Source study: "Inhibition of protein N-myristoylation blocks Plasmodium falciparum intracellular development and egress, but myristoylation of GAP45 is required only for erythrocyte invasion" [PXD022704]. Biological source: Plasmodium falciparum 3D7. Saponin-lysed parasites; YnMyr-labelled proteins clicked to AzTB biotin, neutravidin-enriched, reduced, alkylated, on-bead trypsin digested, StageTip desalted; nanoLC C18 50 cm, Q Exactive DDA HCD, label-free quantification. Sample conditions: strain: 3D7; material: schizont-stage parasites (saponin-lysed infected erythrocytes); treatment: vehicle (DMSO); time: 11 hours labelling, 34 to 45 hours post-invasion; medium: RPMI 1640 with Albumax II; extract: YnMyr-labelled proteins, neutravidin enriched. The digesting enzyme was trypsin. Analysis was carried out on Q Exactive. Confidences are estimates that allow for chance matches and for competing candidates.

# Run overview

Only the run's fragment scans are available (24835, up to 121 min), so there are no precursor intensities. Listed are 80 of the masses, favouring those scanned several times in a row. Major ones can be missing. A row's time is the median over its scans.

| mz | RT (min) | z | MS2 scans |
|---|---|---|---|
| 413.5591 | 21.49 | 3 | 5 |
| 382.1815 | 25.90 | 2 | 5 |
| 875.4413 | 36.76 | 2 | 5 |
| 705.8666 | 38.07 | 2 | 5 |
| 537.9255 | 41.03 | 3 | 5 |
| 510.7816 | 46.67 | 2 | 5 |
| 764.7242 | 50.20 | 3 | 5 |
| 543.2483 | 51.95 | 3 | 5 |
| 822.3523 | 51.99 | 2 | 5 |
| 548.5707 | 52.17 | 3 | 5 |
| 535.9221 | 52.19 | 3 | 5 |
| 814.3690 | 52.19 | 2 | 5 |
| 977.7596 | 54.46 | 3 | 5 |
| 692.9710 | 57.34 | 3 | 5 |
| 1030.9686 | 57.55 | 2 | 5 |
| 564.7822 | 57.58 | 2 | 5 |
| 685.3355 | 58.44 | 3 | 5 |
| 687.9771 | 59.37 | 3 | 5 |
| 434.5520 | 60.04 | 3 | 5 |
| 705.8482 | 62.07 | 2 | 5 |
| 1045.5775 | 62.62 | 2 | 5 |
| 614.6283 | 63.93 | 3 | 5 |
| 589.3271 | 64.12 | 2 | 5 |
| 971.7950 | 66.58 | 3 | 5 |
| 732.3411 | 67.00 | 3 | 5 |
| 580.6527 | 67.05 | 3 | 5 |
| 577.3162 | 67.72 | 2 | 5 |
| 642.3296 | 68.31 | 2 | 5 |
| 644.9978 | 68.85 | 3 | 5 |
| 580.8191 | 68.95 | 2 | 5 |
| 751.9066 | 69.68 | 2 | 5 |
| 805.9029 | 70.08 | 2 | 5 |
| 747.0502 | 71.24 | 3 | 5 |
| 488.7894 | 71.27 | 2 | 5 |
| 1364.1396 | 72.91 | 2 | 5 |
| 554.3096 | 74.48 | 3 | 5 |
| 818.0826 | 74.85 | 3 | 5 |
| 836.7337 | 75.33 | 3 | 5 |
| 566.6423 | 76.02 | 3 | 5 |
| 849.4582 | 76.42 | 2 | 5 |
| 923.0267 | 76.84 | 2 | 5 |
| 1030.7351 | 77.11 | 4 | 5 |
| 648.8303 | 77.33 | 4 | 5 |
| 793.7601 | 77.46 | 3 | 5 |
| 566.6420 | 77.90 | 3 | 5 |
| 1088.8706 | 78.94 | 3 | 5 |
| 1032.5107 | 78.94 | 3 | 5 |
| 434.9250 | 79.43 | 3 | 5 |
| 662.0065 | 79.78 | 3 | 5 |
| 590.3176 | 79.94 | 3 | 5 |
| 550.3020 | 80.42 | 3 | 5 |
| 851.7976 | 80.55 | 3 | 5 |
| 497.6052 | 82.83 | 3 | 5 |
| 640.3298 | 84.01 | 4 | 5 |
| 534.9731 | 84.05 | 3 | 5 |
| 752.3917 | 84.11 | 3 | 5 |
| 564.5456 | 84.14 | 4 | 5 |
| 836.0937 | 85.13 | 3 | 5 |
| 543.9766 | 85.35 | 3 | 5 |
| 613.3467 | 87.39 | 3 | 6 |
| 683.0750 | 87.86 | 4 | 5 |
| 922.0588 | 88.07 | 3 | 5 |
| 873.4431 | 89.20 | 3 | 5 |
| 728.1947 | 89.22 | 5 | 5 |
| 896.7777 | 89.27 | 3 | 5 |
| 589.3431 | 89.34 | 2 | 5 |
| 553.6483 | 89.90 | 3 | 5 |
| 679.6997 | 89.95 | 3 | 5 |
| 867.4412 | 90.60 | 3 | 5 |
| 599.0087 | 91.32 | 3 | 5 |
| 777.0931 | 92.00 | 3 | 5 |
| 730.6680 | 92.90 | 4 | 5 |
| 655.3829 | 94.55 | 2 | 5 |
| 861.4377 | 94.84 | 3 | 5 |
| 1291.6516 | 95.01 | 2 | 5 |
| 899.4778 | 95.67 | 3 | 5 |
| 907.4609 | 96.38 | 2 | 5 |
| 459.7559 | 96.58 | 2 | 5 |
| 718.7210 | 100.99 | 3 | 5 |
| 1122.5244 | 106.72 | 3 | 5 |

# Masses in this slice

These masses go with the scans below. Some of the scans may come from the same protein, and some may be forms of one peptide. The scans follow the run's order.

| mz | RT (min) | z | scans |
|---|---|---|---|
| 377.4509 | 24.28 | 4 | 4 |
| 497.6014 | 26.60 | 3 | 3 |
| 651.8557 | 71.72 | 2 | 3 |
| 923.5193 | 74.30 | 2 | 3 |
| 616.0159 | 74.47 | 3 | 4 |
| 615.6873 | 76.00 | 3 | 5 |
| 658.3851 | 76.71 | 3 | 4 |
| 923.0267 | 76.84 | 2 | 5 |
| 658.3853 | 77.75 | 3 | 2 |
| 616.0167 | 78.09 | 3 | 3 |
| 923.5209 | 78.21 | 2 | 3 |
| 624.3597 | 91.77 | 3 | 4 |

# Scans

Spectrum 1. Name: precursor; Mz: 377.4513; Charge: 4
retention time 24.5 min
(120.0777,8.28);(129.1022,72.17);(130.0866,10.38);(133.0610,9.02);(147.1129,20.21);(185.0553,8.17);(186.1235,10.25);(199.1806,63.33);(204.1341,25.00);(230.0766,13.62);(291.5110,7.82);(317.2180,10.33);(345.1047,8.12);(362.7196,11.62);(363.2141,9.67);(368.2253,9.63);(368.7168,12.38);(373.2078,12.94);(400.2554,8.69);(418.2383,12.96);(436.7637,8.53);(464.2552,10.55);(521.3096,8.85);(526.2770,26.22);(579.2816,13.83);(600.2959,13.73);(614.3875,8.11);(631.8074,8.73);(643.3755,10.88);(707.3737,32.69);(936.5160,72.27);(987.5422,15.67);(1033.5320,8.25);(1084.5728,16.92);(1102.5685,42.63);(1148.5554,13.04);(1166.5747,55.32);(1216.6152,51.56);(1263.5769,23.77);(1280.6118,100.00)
Proposed peptide: LINDDTKKDM(+15.99)LGK (high)
Source protein: Merozoite surface protein 1 (MSP1, Q8I0U8)
Assignments:
129.1022 → y1-H2O
130.0866 → y1-NH3
147.1129 → y1
186.1235 → y2-H2O
199.1806 → a2
204.1341 → y2
230.0766 → internal-ND
317.2180 → y3
345.1047 → internal-NDD
400.2554 → y4-CH4SO
418.2383 → y7++
464.2552 → y4
526.2770 → y9++
579.2816 → y5
631.8074 → y11-H2O++
643.3755 → y6-CH4SO
707.3737 → y6
936.5160 → y8
987.5422 → y9-CH4SO
1033.5320 → y9-H2O
1102.5685 → y10-CH4SO
1148.5554 → y10-H2O
1166.5747 → y10
1216.6152 → y11-CH4SO
1263.5769 → y11-NH3
1280.6118 → y11

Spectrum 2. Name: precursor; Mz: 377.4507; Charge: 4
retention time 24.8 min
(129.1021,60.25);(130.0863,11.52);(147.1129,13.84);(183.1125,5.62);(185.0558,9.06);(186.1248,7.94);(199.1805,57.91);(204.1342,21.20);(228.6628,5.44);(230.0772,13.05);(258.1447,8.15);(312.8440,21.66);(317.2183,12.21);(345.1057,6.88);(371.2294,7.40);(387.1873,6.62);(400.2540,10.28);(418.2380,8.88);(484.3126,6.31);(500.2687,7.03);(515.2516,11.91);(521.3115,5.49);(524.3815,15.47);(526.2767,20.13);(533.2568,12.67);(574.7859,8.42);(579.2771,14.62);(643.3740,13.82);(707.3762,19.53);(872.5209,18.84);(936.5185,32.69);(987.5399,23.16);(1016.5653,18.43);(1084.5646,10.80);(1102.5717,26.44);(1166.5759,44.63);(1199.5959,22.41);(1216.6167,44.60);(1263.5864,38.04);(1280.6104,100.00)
Same precursor as scan 1 and at about the same time. Recurring here: that scan's y3, y5, y6, y7++, y8, y9++, y10 and y11.
Proposed peptide: LINDDTKKDM(+15.99)LGK (high)
Source protein: Merozoite surface protein 1 (MSP1, Q8I0U8)
Assignments:
129.1021 → y1-H2O
130.0863 → y1-NH3
147.1129 → y1
186.1248 → y2-H2O
199.1805 → a2
204.1342 → y2
230.0772 → internal-ND
312.8440 → y8+++
317.2183 → y3
345.1057 → internal-NDD
400.2540 → y4-CH4SO
418.2380 → y7++
526.2767 → y9++
574.7859 → y10-H2O++
579.2771 → y5
643.3740 → y6-CH4SO
707.3762 → y6
872.5209 → y8-CH4SO
936.5185 → y8
1102.5717 → y10-CH4SO
1166.5759 → y10
1216.6167 → y11-CH4SO
1263.5864 → y11-NH3
1280.6104 → y11

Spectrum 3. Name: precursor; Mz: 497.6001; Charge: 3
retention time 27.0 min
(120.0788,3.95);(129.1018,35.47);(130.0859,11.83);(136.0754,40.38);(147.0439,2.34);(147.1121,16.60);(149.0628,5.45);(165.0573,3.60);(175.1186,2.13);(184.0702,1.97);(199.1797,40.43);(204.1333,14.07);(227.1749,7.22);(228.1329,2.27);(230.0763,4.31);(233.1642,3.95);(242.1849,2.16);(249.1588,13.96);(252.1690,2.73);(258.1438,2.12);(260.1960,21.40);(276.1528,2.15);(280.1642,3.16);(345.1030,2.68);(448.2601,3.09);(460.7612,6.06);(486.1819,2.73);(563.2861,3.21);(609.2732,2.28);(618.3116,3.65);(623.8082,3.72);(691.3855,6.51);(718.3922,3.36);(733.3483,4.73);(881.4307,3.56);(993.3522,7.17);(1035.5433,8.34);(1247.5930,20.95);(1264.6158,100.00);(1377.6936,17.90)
Relative to scan 2, this peptide measures about 16.00 Da lighter. The peaks in common include scan 2's y1 and y2. Shifted by that mass: that scan's y5 to 563.2861, y6 to 691.3855, y11 to 1264.6158.
Proposed peptide: LINDDTKKDMLGK (high)
Source protein: Merozoite surface protein 1 (MSP1, Q8I0U8)
Assignments:
129.1018 → y1-H2O
130.0859 → y1-NH3
147.1121 → y1
199.1797 → a2
204.1333 → y2
227.1749 → b2
228.1329 → internal-IN
230.0763 → internal-ND
345.1030 → internal-NDD
448.2601 → y4
460.7612 → y8++
563.2861 → y5
623.8082 → y11-H2O++
691.3855 → y6
1035.5433 → y9
1247.5930 → y11-NH3
1264.6158 → y11
1377.6936 → y12

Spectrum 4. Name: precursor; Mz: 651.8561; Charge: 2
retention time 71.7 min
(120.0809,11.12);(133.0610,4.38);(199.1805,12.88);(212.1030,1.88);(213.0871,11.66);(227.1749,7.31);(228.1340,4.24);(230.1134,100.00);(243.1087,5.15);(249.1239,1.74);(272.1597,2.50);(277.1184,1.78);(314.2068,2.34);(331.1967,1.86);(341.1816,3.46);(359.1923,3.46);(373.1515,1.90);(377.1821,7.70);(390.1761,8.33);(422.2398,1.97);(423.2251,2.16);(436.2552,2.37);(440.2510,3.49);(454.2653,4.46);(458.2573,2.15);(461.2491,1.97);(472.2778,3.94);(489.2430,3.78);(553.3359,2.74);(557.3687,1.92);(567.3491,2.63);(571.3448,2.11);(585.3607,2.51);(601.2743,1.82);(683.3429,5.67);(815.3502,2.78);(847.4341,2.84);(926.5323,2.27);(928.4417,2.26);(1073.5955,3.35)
Proposed peptide: LLSTGLVQNFPN (high)
Source protein: Merozoite surface protein 1 (MSP1, Q8I0U8)
Assignments:
120.0809 → F immonium
133.0610 → y1
199.1805 → a2
212.1030 → y2-H2O
213.0871 → y2-NH3
227.1749 → b2
228.1340 → internal-VQ
230.1134 → y2
243.1087 → internal-QN
272.1597 → internal-TGL
314.2068 → b3
359.1923 → internal-LSTG
377.1821 → y3
390.1761 → internal-QNF
454.2653 → b5-H2O
472.2778 → b5
489.2430 → internal-VQNF
557.3687 → a6
567.3491 → b6-H2O
585.3607 → b6
926.5323 → b9
1073.5955 → b10

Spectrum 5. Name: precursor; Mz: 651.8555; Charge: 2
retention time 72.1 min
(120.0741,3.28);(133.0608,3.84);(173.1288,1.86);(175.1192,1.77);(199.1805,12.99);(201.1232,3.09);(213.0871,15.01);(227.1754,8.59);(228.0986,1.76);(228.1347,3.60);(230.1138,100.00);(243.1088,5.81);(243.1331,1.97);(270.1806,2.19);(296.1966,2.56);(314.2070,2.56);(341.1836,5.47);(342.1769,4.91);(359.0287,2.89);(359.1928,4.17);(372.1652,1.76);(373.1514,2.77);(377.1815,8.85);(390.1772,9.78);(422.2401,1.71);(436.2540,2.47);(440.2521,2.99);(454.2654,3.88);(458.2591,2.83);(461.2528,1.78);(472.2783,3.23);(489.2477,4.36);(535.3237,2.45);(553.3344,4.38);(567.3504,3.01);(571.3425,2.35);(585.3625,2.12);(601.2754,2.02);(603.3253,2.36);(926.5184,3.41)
The same precursor as scan 4 and at about the same time. The peaks in common include scan 4's b2, b3, b5, b6, y1, y2 and y3.
Proposed peptide: LLSTGLVQNFPN (high)
Source protein: Merozoite surface protein 1 (MSP1, Q8I0U8)
Assignments:
133.0608 → y1
173.1288 → internal-LS-CO
199.1805 → a2
201.1232 → internal-LS
213.0871 → y2-NH3
227.1754 → b2
228.1347 → internal-VQ
230.1138 → y2
243.1088 → internal-QN
270.1806 → internal-GLV
296.1966 → b3-H2O
314.2070 → b3
342.1769 → internal-VQN
359.1928 → internal-LSTG
377.1815 → y3
390.1772 → internal-QNF
454.2654 → b5-H2O
472.2783 → b5
489.2477 → internal-VQNF
567.3504 → b6-H2O
585.3625 → b6

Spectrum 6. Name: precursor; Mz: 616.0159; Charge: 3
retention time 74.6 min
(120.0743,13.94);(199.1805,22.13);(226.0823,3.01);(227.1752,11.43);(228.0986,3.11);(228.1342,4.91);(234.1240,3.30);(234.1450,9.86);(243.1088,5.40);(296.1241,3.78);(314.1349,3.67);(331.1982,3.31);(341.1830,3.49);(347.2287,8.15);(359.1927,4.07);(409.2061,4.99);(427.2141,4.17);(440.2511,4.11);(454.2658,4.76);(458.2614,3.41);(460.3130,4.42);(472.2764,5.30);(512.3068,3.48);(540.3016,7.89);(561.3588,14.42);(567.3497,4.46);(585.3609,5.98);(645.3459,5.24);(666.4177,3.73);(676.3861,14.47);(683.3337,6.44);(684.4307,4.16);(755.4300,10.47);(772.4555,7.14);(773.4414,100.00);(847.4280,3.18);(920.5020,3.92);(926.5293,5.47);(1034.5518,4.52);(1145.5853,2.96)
Relative to scan 4, the neutral mass is about 543.33 Da heavier. The peaks in common include that scan's b2, b5, b6 and b9. Moved by the same mass: scan 4's y1 to 676.3861 (y6 here), y2 to 773.4414 (y7 here), y3 to 920.5020 (y8 here).
Proposed peptide: LLSTGLVQNFPN(+0.98)TIISK (high)
Source protein: Merozoite surface protein 1 (MSP1, Q8I0U8)
Assignments:
199.1805 → a2
227.1752 → b2
228.1342 → internal-VQ
234.1450 → y2
243.1088 → internal-QN
296.1241 → internal-PN(+0.98)T-H2O
314.1349 → internal-PN(+0.98)T
347.2287 → y3
359.1927 → internal-LSTG
454.2658 → b5-H2O
460.3130 → y4
472.2764 → b5
540.3016 → internal-PN(+0.98)TII
561.3588 → y5
567.3497 → b6-H2O
585.3609 → b6
666.4177 → b7-H2O
676.3861 → y6
684.4307 → b7
755.4300 → y7-H2O
773.4414 → y7
920.5020 → y8
926.5293 → b9
1034.5518 → y9
1145.5853 → y10-NH3

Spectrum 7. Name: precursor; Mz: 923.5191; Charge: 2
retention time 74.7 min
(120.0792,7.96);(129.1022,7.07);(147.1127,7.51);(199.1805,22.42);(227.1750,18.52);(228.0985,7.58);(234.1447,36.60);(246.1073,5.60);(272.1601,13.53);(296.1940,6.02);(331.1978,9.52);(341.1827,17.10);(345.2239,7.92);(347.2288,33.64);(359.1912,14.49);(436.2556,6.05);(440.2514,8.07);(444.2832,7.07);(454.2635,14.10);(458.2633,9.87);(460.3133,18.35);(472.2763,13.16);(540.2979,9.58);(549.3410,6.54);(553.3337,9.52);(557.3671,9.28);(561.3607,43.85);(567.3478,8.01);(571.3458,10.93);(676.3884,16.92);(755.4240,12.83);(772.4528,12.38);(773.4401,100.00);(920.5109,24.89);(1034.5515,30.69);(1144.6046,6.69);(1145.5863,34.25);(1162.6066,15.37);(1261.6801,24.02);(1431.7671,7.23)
The same neutral mass as scan 6, at another charge and at about the same time. Recurring here: scan 6's y2, y3, y4, y5, y6, y7, y8 and y9.
Proposed peptide: LLSTGLVQNFPN(+0.98)TIISK (high)
Source protein: Merozoite surface protein 1 (MSP1, Q8I0U8)
Assignments:
120.0792 → F immonium
129.1022 → y1-H2O
147.1127 → y1
199.1805 → a2
227.1750 → b2
228.0985 → internal-STG-H2O
234.1447 → y2
246.1073 → internal-STG
272.1601 → internal-TGL
296.1940 → b3-H2O
347.2288 → y3
359.1912 → internal-LSTG
444.2832 → a5
454.2635 → b5-H2O
460.3133 → y4
472.2763 → b5
561.3607 → y5
567.3478 → b6-H2O
676.3884 → y6
755.4240 → y7-H2O
773.4401 → y7
920.5109 → y8
1034.5515 → y9
1144.6046 → y10-H2O
1145.5863 → y10-NH3
1162.6066 → y10
1261.6801 → y11

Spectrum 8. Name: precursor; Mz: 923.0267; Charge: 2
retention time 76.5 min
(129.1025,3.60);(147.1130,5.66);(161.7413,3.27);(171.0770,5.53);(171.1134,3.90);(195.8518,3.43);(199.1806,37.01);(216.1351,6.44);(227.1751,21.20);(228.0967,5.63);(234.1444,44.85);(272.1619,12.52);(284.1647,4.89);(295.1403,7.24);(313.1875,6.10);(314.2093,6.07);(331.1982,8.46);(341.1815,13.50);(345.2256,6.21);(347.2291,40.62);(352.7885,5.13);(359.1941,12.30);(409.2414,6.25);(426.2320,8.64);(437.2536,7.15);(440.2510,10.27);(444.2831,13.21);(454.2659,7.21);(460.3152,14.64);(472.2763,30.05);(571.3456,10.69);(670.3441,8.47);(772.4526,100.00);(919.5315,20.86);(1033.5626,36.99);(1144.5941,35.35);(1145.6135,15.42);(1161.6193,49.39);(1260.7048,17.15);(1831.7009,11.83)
Compared with scan 7, the neutral mass is about 0.98 Da lighter. The peaks in common include that scan's b2, b5, y1, y2, y3 and y4. Moved by the same mass: scan 7's y7 to 772.4526, y8 to 919.5315, y9 to 1033.5626, y10 to 1161.6193, y11 to 1260.7048.
Proposed peptide: LLSTGLVQNFPNTIISK (high)
Source protein: Merozoite surface protein 1 (MSP1, Q8I0U8)
Assignments:
129.1025 → y1-H2O
147.1130 → y1
171.1134 → internal-GL
199.1806 → a2
216.1351 → y2-H2O
227.1751 → b2
234.1444 → y2
272.1619 → internal-TGL
314.2093 → b3
347.2291 → y3
359.1941 → internal-LSTG
426.2320 → internal-PNTI
444.2831 → a5
454.2659 → b5-H2O
460.3152 → y4
472.2763 → b5
772.4526 → y7
919.5315 → y8
1033.5626 → y9
1144.5941 → y10-NH3
1161.6193 → y10
1260.7048 → y11

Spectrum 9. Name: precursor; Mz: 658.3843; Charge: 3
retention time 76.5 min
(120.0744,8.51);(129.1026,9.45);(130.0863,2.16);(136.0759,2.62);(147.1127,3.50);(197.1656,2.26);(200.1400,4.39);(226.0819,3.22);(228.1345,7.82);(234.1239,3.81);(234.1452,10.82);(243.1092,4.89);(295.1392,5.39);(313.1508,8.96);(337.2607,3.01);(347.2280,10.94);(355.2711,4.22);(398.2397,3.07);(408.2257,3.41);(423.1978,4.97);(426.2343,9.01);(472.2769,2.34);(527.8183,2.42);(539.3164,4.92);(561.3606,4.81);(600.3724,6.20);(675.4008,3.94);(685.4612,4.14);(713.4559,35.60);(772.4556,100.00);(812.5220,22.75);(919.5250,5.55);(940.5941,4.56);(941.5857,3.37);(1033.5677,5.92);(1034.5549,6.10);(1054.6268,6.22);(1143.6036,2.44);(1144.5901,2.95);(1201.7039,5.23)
Compared with scan 8, the neutral mass is about 128.09 Da heavier. Recurring here: that scan's y1, y2, y3, y7, y8 and y9. Moved by the same mass: that scan's b2 to 355.2711 (b3 here), b5 to 600.3724 (b6 here).
Proposed peptide: KLLSTGLVQNFPNTIISK (high)
Source protein: Merozoite surface protein 1 (MSP1, Q8I0U8)
Assignments:
129.1026 → y1-H2O
130.0863 → y1-NH3
147.1127 → y1
200.1400 → internal-VQ-CO
228.1345 → internal-VQ
234.1452 → y2
243.1092 → internal-QN
295.1392 → internal-PNT-H2O
313.1508 → internal-PNT
337.2607 → b3-H2O
347.2280 → y3
355.2711 → b3
398.2397 → internal-GLVQ
426.2343 → internal-PNTI
527.8183 → b10++
539.3164 → internal-PNTII
561.3606 → y5
600.3724 → b6
675.4008 → y6
685.4612 → a7
713.4559 → b7
772.4556 → y7
812.5220 → b8
919.5250 → y8
1033.5677 → y9
1054.6268 → b10
1144.5901 → y10-NH3
1201.7039 → b11

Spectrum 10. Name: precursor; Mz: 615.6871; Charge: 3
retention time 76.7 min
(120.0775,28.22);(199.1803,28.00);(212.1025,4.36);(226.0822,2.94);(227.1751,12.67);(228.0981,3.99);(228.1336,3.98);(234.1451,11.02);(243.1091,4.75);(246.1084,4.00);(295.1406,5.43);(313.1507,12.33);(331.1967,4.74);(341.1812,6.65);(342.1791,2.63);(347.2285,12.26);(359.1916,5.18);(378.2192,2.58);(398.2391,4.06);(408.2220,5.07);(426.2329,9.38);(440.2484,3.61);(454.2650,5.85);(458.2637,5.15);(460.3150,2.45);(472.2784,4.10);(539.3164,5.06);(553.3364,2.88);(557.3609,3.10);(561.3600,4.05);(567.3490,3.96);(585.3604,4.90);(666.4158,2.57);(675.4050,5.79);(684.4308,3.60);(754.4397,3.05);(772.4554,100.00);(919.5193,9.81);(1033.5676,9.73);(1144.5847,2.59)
The same neutral mass as scan 8, in a different charge state and at about the same time. Shared peaks include that scan's b2, b5, y2, y3, y4, y7, y8 and y9.
Proposed peptide: LLSTGLVQNFPNTIISK (high)
Source protein: Merozoite surface protein 1 (MSP1, Q8I0U8)
Assignments:
199.1803 → a2
212.1025 → internal-PN
227.1751 → b2
228.0981 → internal-STG-H2O
228.1336 → internal-VQ
234.1451 → y2
243.1091 → internal-QN
246.1084 → internal-STG
295.1406 → internal-PNT-H2O
313.1507 → internal-PNT
342.1791 → internal-VQN
347.2285 → y3
359.1916 → internal-LSTG
378.2192 → y7-NH3++
398.2391 → internal-GLVQ
426.2329 → internal-PNTI
454.2650 → b5-H2O
460.3150 → y4
472.2784 → b5
539.3164 → internal-PNTII
561.3600 → y5
567.3490 → b6-H2O
585.3604 → b6
666.4158 → b7-H2O
675.4050 → y6
684.4308 → b7
754.4397 → y7-H2O
772.4554 → y7
919.5193 → y8
1033.5676 → y9

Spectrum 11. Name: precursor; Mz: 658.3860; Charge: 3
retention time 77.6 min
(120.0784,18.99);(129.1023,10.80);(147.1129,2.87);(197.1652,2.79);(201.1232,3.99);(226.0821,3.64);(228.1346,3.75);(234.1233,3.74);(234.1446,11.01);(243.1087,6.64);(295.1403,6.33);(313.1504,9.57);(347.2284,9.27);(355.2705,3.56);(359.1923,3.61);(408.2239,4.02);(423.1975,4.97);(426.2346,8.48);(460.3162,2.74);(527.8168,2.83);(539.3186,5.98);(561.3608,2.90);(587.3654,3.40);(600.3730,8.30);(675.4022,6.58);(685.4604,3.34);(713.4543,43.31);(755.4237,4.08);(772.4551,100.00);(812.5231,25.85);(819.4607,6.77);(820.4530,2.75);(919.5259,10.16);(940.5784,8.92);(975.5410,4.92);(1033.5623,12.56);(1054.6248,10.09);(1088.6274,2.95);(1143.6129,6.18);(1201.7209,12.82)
Same precursor as scan 9. The peaks in common include that scan's y1, y2, y3, y5, y6, y7, y8 and y9.
Proposed peptide: KLLSTGLVQNFPNTIISK (high)
Source protein: Merozoite surface protein 1 (MSP1, Q8I0U8)
Assignments:
120.0784 → F immonium
129.1023 → y1-H2O
147.1129 → y1
201.1232 → internal-LS
228.1346 → internal-VQ
234.1446 → y2
243.1087 → internal-QN
295.1403 → internal-PNT-H2O
313.1504 → internal-PNT
347.2284 → y3
355.2705 → b3
359.1923 → internal-LSTG
426.2346 → internal-PNTI
460.3162 → y4
527.8168 → b10++
539.3186 → internal-PNTII
561.3608 → y5
600.3730 → b6
675.4022 → y6
685.4604 → a7
713.4543 → b7
755.4237 → y7-NH3
772.4551 → y7
812.5231 → b8
919.5259 → y8
940.5784 → b9
1033.5623 → y9
1054.6248 → b10
1143.6129 → y10-H2O

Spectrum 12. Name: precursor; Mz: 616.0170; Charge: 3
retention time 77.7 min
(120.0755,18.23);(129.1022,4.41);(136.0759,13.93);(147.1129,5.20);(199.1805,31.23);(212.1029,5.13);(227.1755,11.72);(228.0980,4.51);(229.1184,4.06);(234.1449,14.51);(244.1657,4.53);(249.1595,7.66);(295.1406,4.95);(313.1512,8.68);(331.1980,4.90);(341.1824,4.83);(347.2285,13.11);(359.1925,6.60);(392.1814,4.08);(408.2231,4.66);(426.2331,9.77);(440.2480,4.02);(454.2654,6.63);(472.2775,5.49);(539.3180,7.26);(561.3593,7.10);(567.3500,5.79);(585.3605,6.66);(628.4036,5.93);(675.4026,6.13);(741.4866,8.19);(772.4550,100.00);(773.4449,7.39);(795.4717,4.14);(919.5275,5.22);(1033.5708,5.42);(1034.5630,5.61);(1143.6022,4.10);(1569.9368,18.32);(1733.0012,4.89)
Proposed peptide: LLSTGLVQN(+0.98)FPNTIISK (low); alternatively LLSTGLVQ(+0.98)NFPNTIISK (very low); alternatively LLSTGLVQNFPNTIISK as its M+1 isotope (very low)
Source protein: Merozoite surface protein 1 (MSP1, Q8I0U8)
Assignments (best match):
129.1022 → y1-H2O
147.1129 → y1
199.1805 → a2
212.1029 → internal-PN
227.1755 → b2
234.1449 → y2
295.1406 → internal-PNT-H2O
313.1512 → internal-PNT
347.2285 → y3
359.1925 → internal-LSTG
426.2331 → internal-PNTI
454.2654 → b5-H2O
472.2775 → b5
539.3180 → internal-PNTII
561.3593 → y5
567.3500 → b6-H2O
585.3605 → b6
675.4026 → y6
772.4550 → y7
919.5275 → y8
1034.5630 → y9

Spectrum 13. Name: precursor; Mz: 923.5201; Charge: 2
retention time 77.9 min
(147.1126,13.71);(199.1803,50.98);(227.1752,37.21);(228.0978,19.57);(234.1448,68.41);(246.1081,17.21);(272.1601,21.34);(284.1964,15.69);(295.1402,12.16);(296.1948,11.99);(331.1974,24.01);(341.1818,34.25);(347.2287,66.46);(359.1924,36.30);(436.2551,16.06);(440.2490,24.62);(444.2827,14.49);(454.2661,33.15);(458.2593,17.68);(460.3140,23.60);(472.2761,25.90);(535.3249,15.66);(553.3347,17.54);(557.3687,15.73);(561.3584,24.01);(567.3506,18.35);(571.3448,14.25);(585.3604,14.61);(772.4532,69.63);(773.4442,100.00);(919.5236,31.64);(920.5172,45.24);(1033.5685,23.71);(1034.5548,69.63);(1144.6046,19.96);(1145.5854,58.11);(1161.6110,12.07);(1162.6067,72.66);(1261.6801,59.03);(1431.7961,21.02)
The same neutral mass as scan 6, in a different charge state, but 3 min later. A modification may sit on another residue here, which would move the fragments between the two sites. Shared peaks include scan 6's b2, b5, b6, y2, y3, y4, y5 and y9.
Proposed peptide: LLSTGLVQN(+0.98)FPNTIISK (medium); alternatively LLSTGLVQNFPN(+0.98)TIISK (very low)
Source protein: Merozoite surface protein 1 (MSP1, Q8I0U8)
Assignments (best match):
147.1126 → y1
199.1803 → a2
227.1752 → b2
228.0978 → internal-STG-H2O
234.1448 → y2
246.1081 → internal-STG
272.1601 → internal-TGL
296.1948 → b3-H2O
347.2287 → y3
359.1924 → internal-LSTG
444.2827 → a5
454.2661 → b5-H2O
460.3140 → y4
472.2761 → b5
557.3687 → a6
561.3584 → y5
567.3506 → b6-H2O
585.3604 → b6
772.4532 → y7
919.5236 → y8
1034.5548 → y9
1144.6046 → y10-H2O
1145.5854 → y10-NH3
1162.6067 → y10
1261.6801 → y11

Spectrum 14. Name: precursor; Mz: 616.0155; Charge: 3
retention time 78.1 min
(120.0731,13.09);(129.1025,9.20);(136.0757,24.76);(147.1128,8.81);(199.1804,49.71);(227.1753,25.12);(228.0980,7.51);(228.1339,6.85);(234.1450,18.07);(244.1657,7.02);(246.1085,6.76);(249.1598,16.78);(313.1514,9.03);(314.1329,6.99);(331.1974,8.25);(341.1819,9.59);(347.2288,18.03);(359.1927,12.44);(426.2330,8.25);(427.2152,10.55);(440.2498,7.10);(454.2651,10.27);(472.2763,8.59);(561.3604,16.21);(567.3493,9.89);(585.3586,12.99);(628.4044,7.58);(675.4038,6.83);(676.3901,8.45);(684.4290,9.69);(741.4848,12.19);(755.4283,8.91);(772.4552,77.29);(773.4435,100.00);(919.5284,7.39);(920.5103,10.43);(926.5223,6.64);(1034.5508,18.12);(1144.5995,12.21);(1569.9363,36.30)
Same neutral mass as scan 7, at another charge, but 3 min later. The peaks in common include that scan's y1, y2, y3, y5, y6, y7, y8 and y9.
Proposed peptide: LLSTGLVQNFPN(+0.98)TIISK (medium); alternatively LLSTGLVQN(+0.98)FPNTIISK (very low)
Source protein: Merozoite surface protein 1 (MSP1, Q8I0U8)
Assignments (best match):
129.1025 → y1-H2O
147.1128 → y1
199.1804 → a2
227.1753 → b2
228.0980 → internal-STG-H2O
228.1339 → internal-VQ
234.1450 → y2
246.1085 → internal-STG
314.1329 → internal-PN(+0.98)T
347.2288 → y3
359.1927 → internal-LSTG
427.2152 → internal-PN(+0.98)TI
454.2651 → b5-H2O
472.2763 → b5
561.3604 → y5
567.3493 → b6-H2O
585.3586 → b6
676.3901 → y6
684.4290 → b7
755.4283 → y7-H2O
773.4435 → y7
920.5103 → y8
926.5223 → b9
1034.5508 → y9
1144.5995 → y10-H2O

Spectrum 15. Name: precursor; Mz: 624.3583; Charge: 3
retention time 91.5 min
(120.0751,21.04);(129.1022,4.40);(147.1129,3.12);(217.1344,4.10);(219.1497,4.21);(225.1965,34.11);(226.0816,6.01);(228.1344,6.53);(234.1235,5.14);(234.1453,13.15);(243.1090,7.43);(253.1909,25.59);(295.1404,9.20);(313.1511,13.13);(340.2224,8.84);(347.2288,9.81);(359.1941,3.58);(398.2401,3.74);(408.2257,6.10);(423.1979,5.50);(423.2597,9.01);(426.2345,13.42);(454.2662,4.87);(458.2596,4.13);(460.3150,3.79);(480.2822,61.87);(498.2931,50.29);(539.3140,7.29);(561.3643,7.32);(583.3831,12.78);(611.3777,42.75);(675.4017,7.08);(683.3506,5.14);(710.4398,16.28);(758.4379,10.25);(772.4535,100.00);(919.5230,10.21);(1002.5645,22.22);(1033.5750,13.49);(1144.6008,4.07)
Against scan 10, the neutral mass is about 26.01 Da heavier. Recurring here: scan 10's y2, y3, y4, y5, y6, y7, y8 and y9. Moved by the same mass: that scan's b2 to 253.1909, b5 to 498.2931, b6 to 611.3777, b7 to 710.4398.
Proposed peptide: (+26.02)-LLSTGLVQNFPNTIISK (fairly high)
Source protein: Merozoite surface protein 1 (MSP1, Q8I0U8)
Assignments:
129.1022 → y1-H2O
147.1129 → y1
225.1965 → a2
228.1344 → internal-VQ
234.1453 → y2
243.1090 → internal-QN
253.1909 → b2
295.1404 → internal-PNT-H2O
313.1511 → internal-PNT
340.2224 → b3
347.2288 → y3
359.1941 → internal-LSTG
398.2401 → internal-GLVQ
423.2597 → b4-H2O
426.2345 → internal-PNTI
460.3150 → y4
480.2822 → b5-H2O
498.2931 → b5
561.3643 → y5
583.3831 → a6
611.3777 → b6
675.4017 → y6
710.4398 → b7
772.4535 → y7
919.5230 → y8
1033.5750 → y9
1144.6008 → y10-NH3

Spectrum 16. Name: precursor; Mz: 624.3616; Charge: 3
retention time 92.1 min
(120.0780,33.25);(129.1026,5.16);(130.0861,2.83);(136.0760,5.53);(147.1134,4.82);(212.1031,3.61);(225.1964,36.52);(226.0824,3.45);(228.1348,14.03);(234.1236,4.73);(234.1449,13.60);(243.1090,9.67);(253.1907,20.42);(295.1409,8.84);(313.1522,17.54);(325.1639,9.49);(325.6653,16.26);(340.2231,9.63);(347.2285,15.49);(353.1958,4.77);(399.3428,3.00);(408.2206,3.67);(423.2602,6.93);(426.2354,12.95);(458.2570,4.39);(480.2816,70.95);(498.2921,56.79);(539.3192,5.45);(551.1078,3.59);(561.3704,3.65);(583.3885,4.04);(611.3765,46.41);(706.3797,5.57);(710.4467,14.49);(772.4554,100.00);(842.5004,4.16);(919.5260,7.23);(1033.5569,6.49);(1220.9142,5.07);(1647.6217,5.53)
The same precursor as scan 15. The peaks in common include scan 15's b5, b6, b7, y1, y2, y3, y7 and y8.
Proposed peptide: (+26.02)-LLSTGLVQNFPNTIISK (fairly high)
Source protein: Merozoite surface protein 1 (MSP1, Q8I0U8)
Assignments:
129.1026 → y1-H2O
130.0861 → y1-NH3
147.1134 → y1
212.1031 → internal-PN
225.1964 → a2
228.1348 → internal-VQ
234.1449 → y2
243.1090 → internal-QN
253.1907 → b2
295.1409 → internal-PNT-H2O
313.1522 → internal-PNT
340.2231 → b3
347.2285 → y3
423.2602 → b4-H2O
426.2354 → internal-PNTI
480.2816 → b5-H2O
498.2921 → b5
539.3192 → internal-PNTII
611.3765 → b6
710.4467 → b7
772.4554 → y7
919.5260 → y8

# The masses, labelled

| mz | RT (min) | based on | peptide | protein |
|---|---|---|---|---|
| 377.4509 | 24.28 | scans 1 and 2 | LINDDTKKDM(+15.99)LGK | MSP1 |
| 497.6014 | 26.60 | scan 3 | LINDDTKKDMLGK | MSP1 |
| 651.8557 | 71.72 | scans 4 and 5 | LLSTGLVQNFPN | MSP1 |
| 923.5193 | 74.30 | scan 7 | LLSTGLVQNFPN(+0.98)TIISK | MSP1 |
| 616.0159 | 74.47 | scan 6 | LLSTGLVQNFPN(+0.98)TIISK | MSP1 |
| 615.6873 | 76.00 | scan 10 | LLSTGLVQNFPNTIISK | MSP1 |
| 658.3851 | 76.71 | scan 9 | KLLSTGLVQNFPNTIISK | MSP1 |
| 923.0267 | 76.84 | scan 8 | LLSTGLVQNFPNTIISK | MSP1 |
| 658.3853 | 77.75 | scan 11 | KLLSTGLVQNFPNTIISK | MSP1 |
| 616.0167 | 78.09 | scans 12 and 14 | LLSTGLVQNFPN(+0.98)TIISK (site uncertain) | MSP1 |
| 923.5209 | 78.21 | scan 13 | LLSTGLVQN(+0.98)FPNTIISK (site uncertain) | MSP1 |
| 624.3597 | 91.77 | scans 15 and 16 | (+26.02)-LLSTGLVQNFPNTIISK | MSP1 |

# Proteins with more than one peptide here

- Scans 1, 2, 3, 4, 5, 6, 7, 8, 9, 10, 11, 12, 13, 14, 15 and 16: 4 peptides of Merozoite surface protein 1 (MSP1, Q8I0U8). These scans cover residues 1567-1596 of its 1720 residues.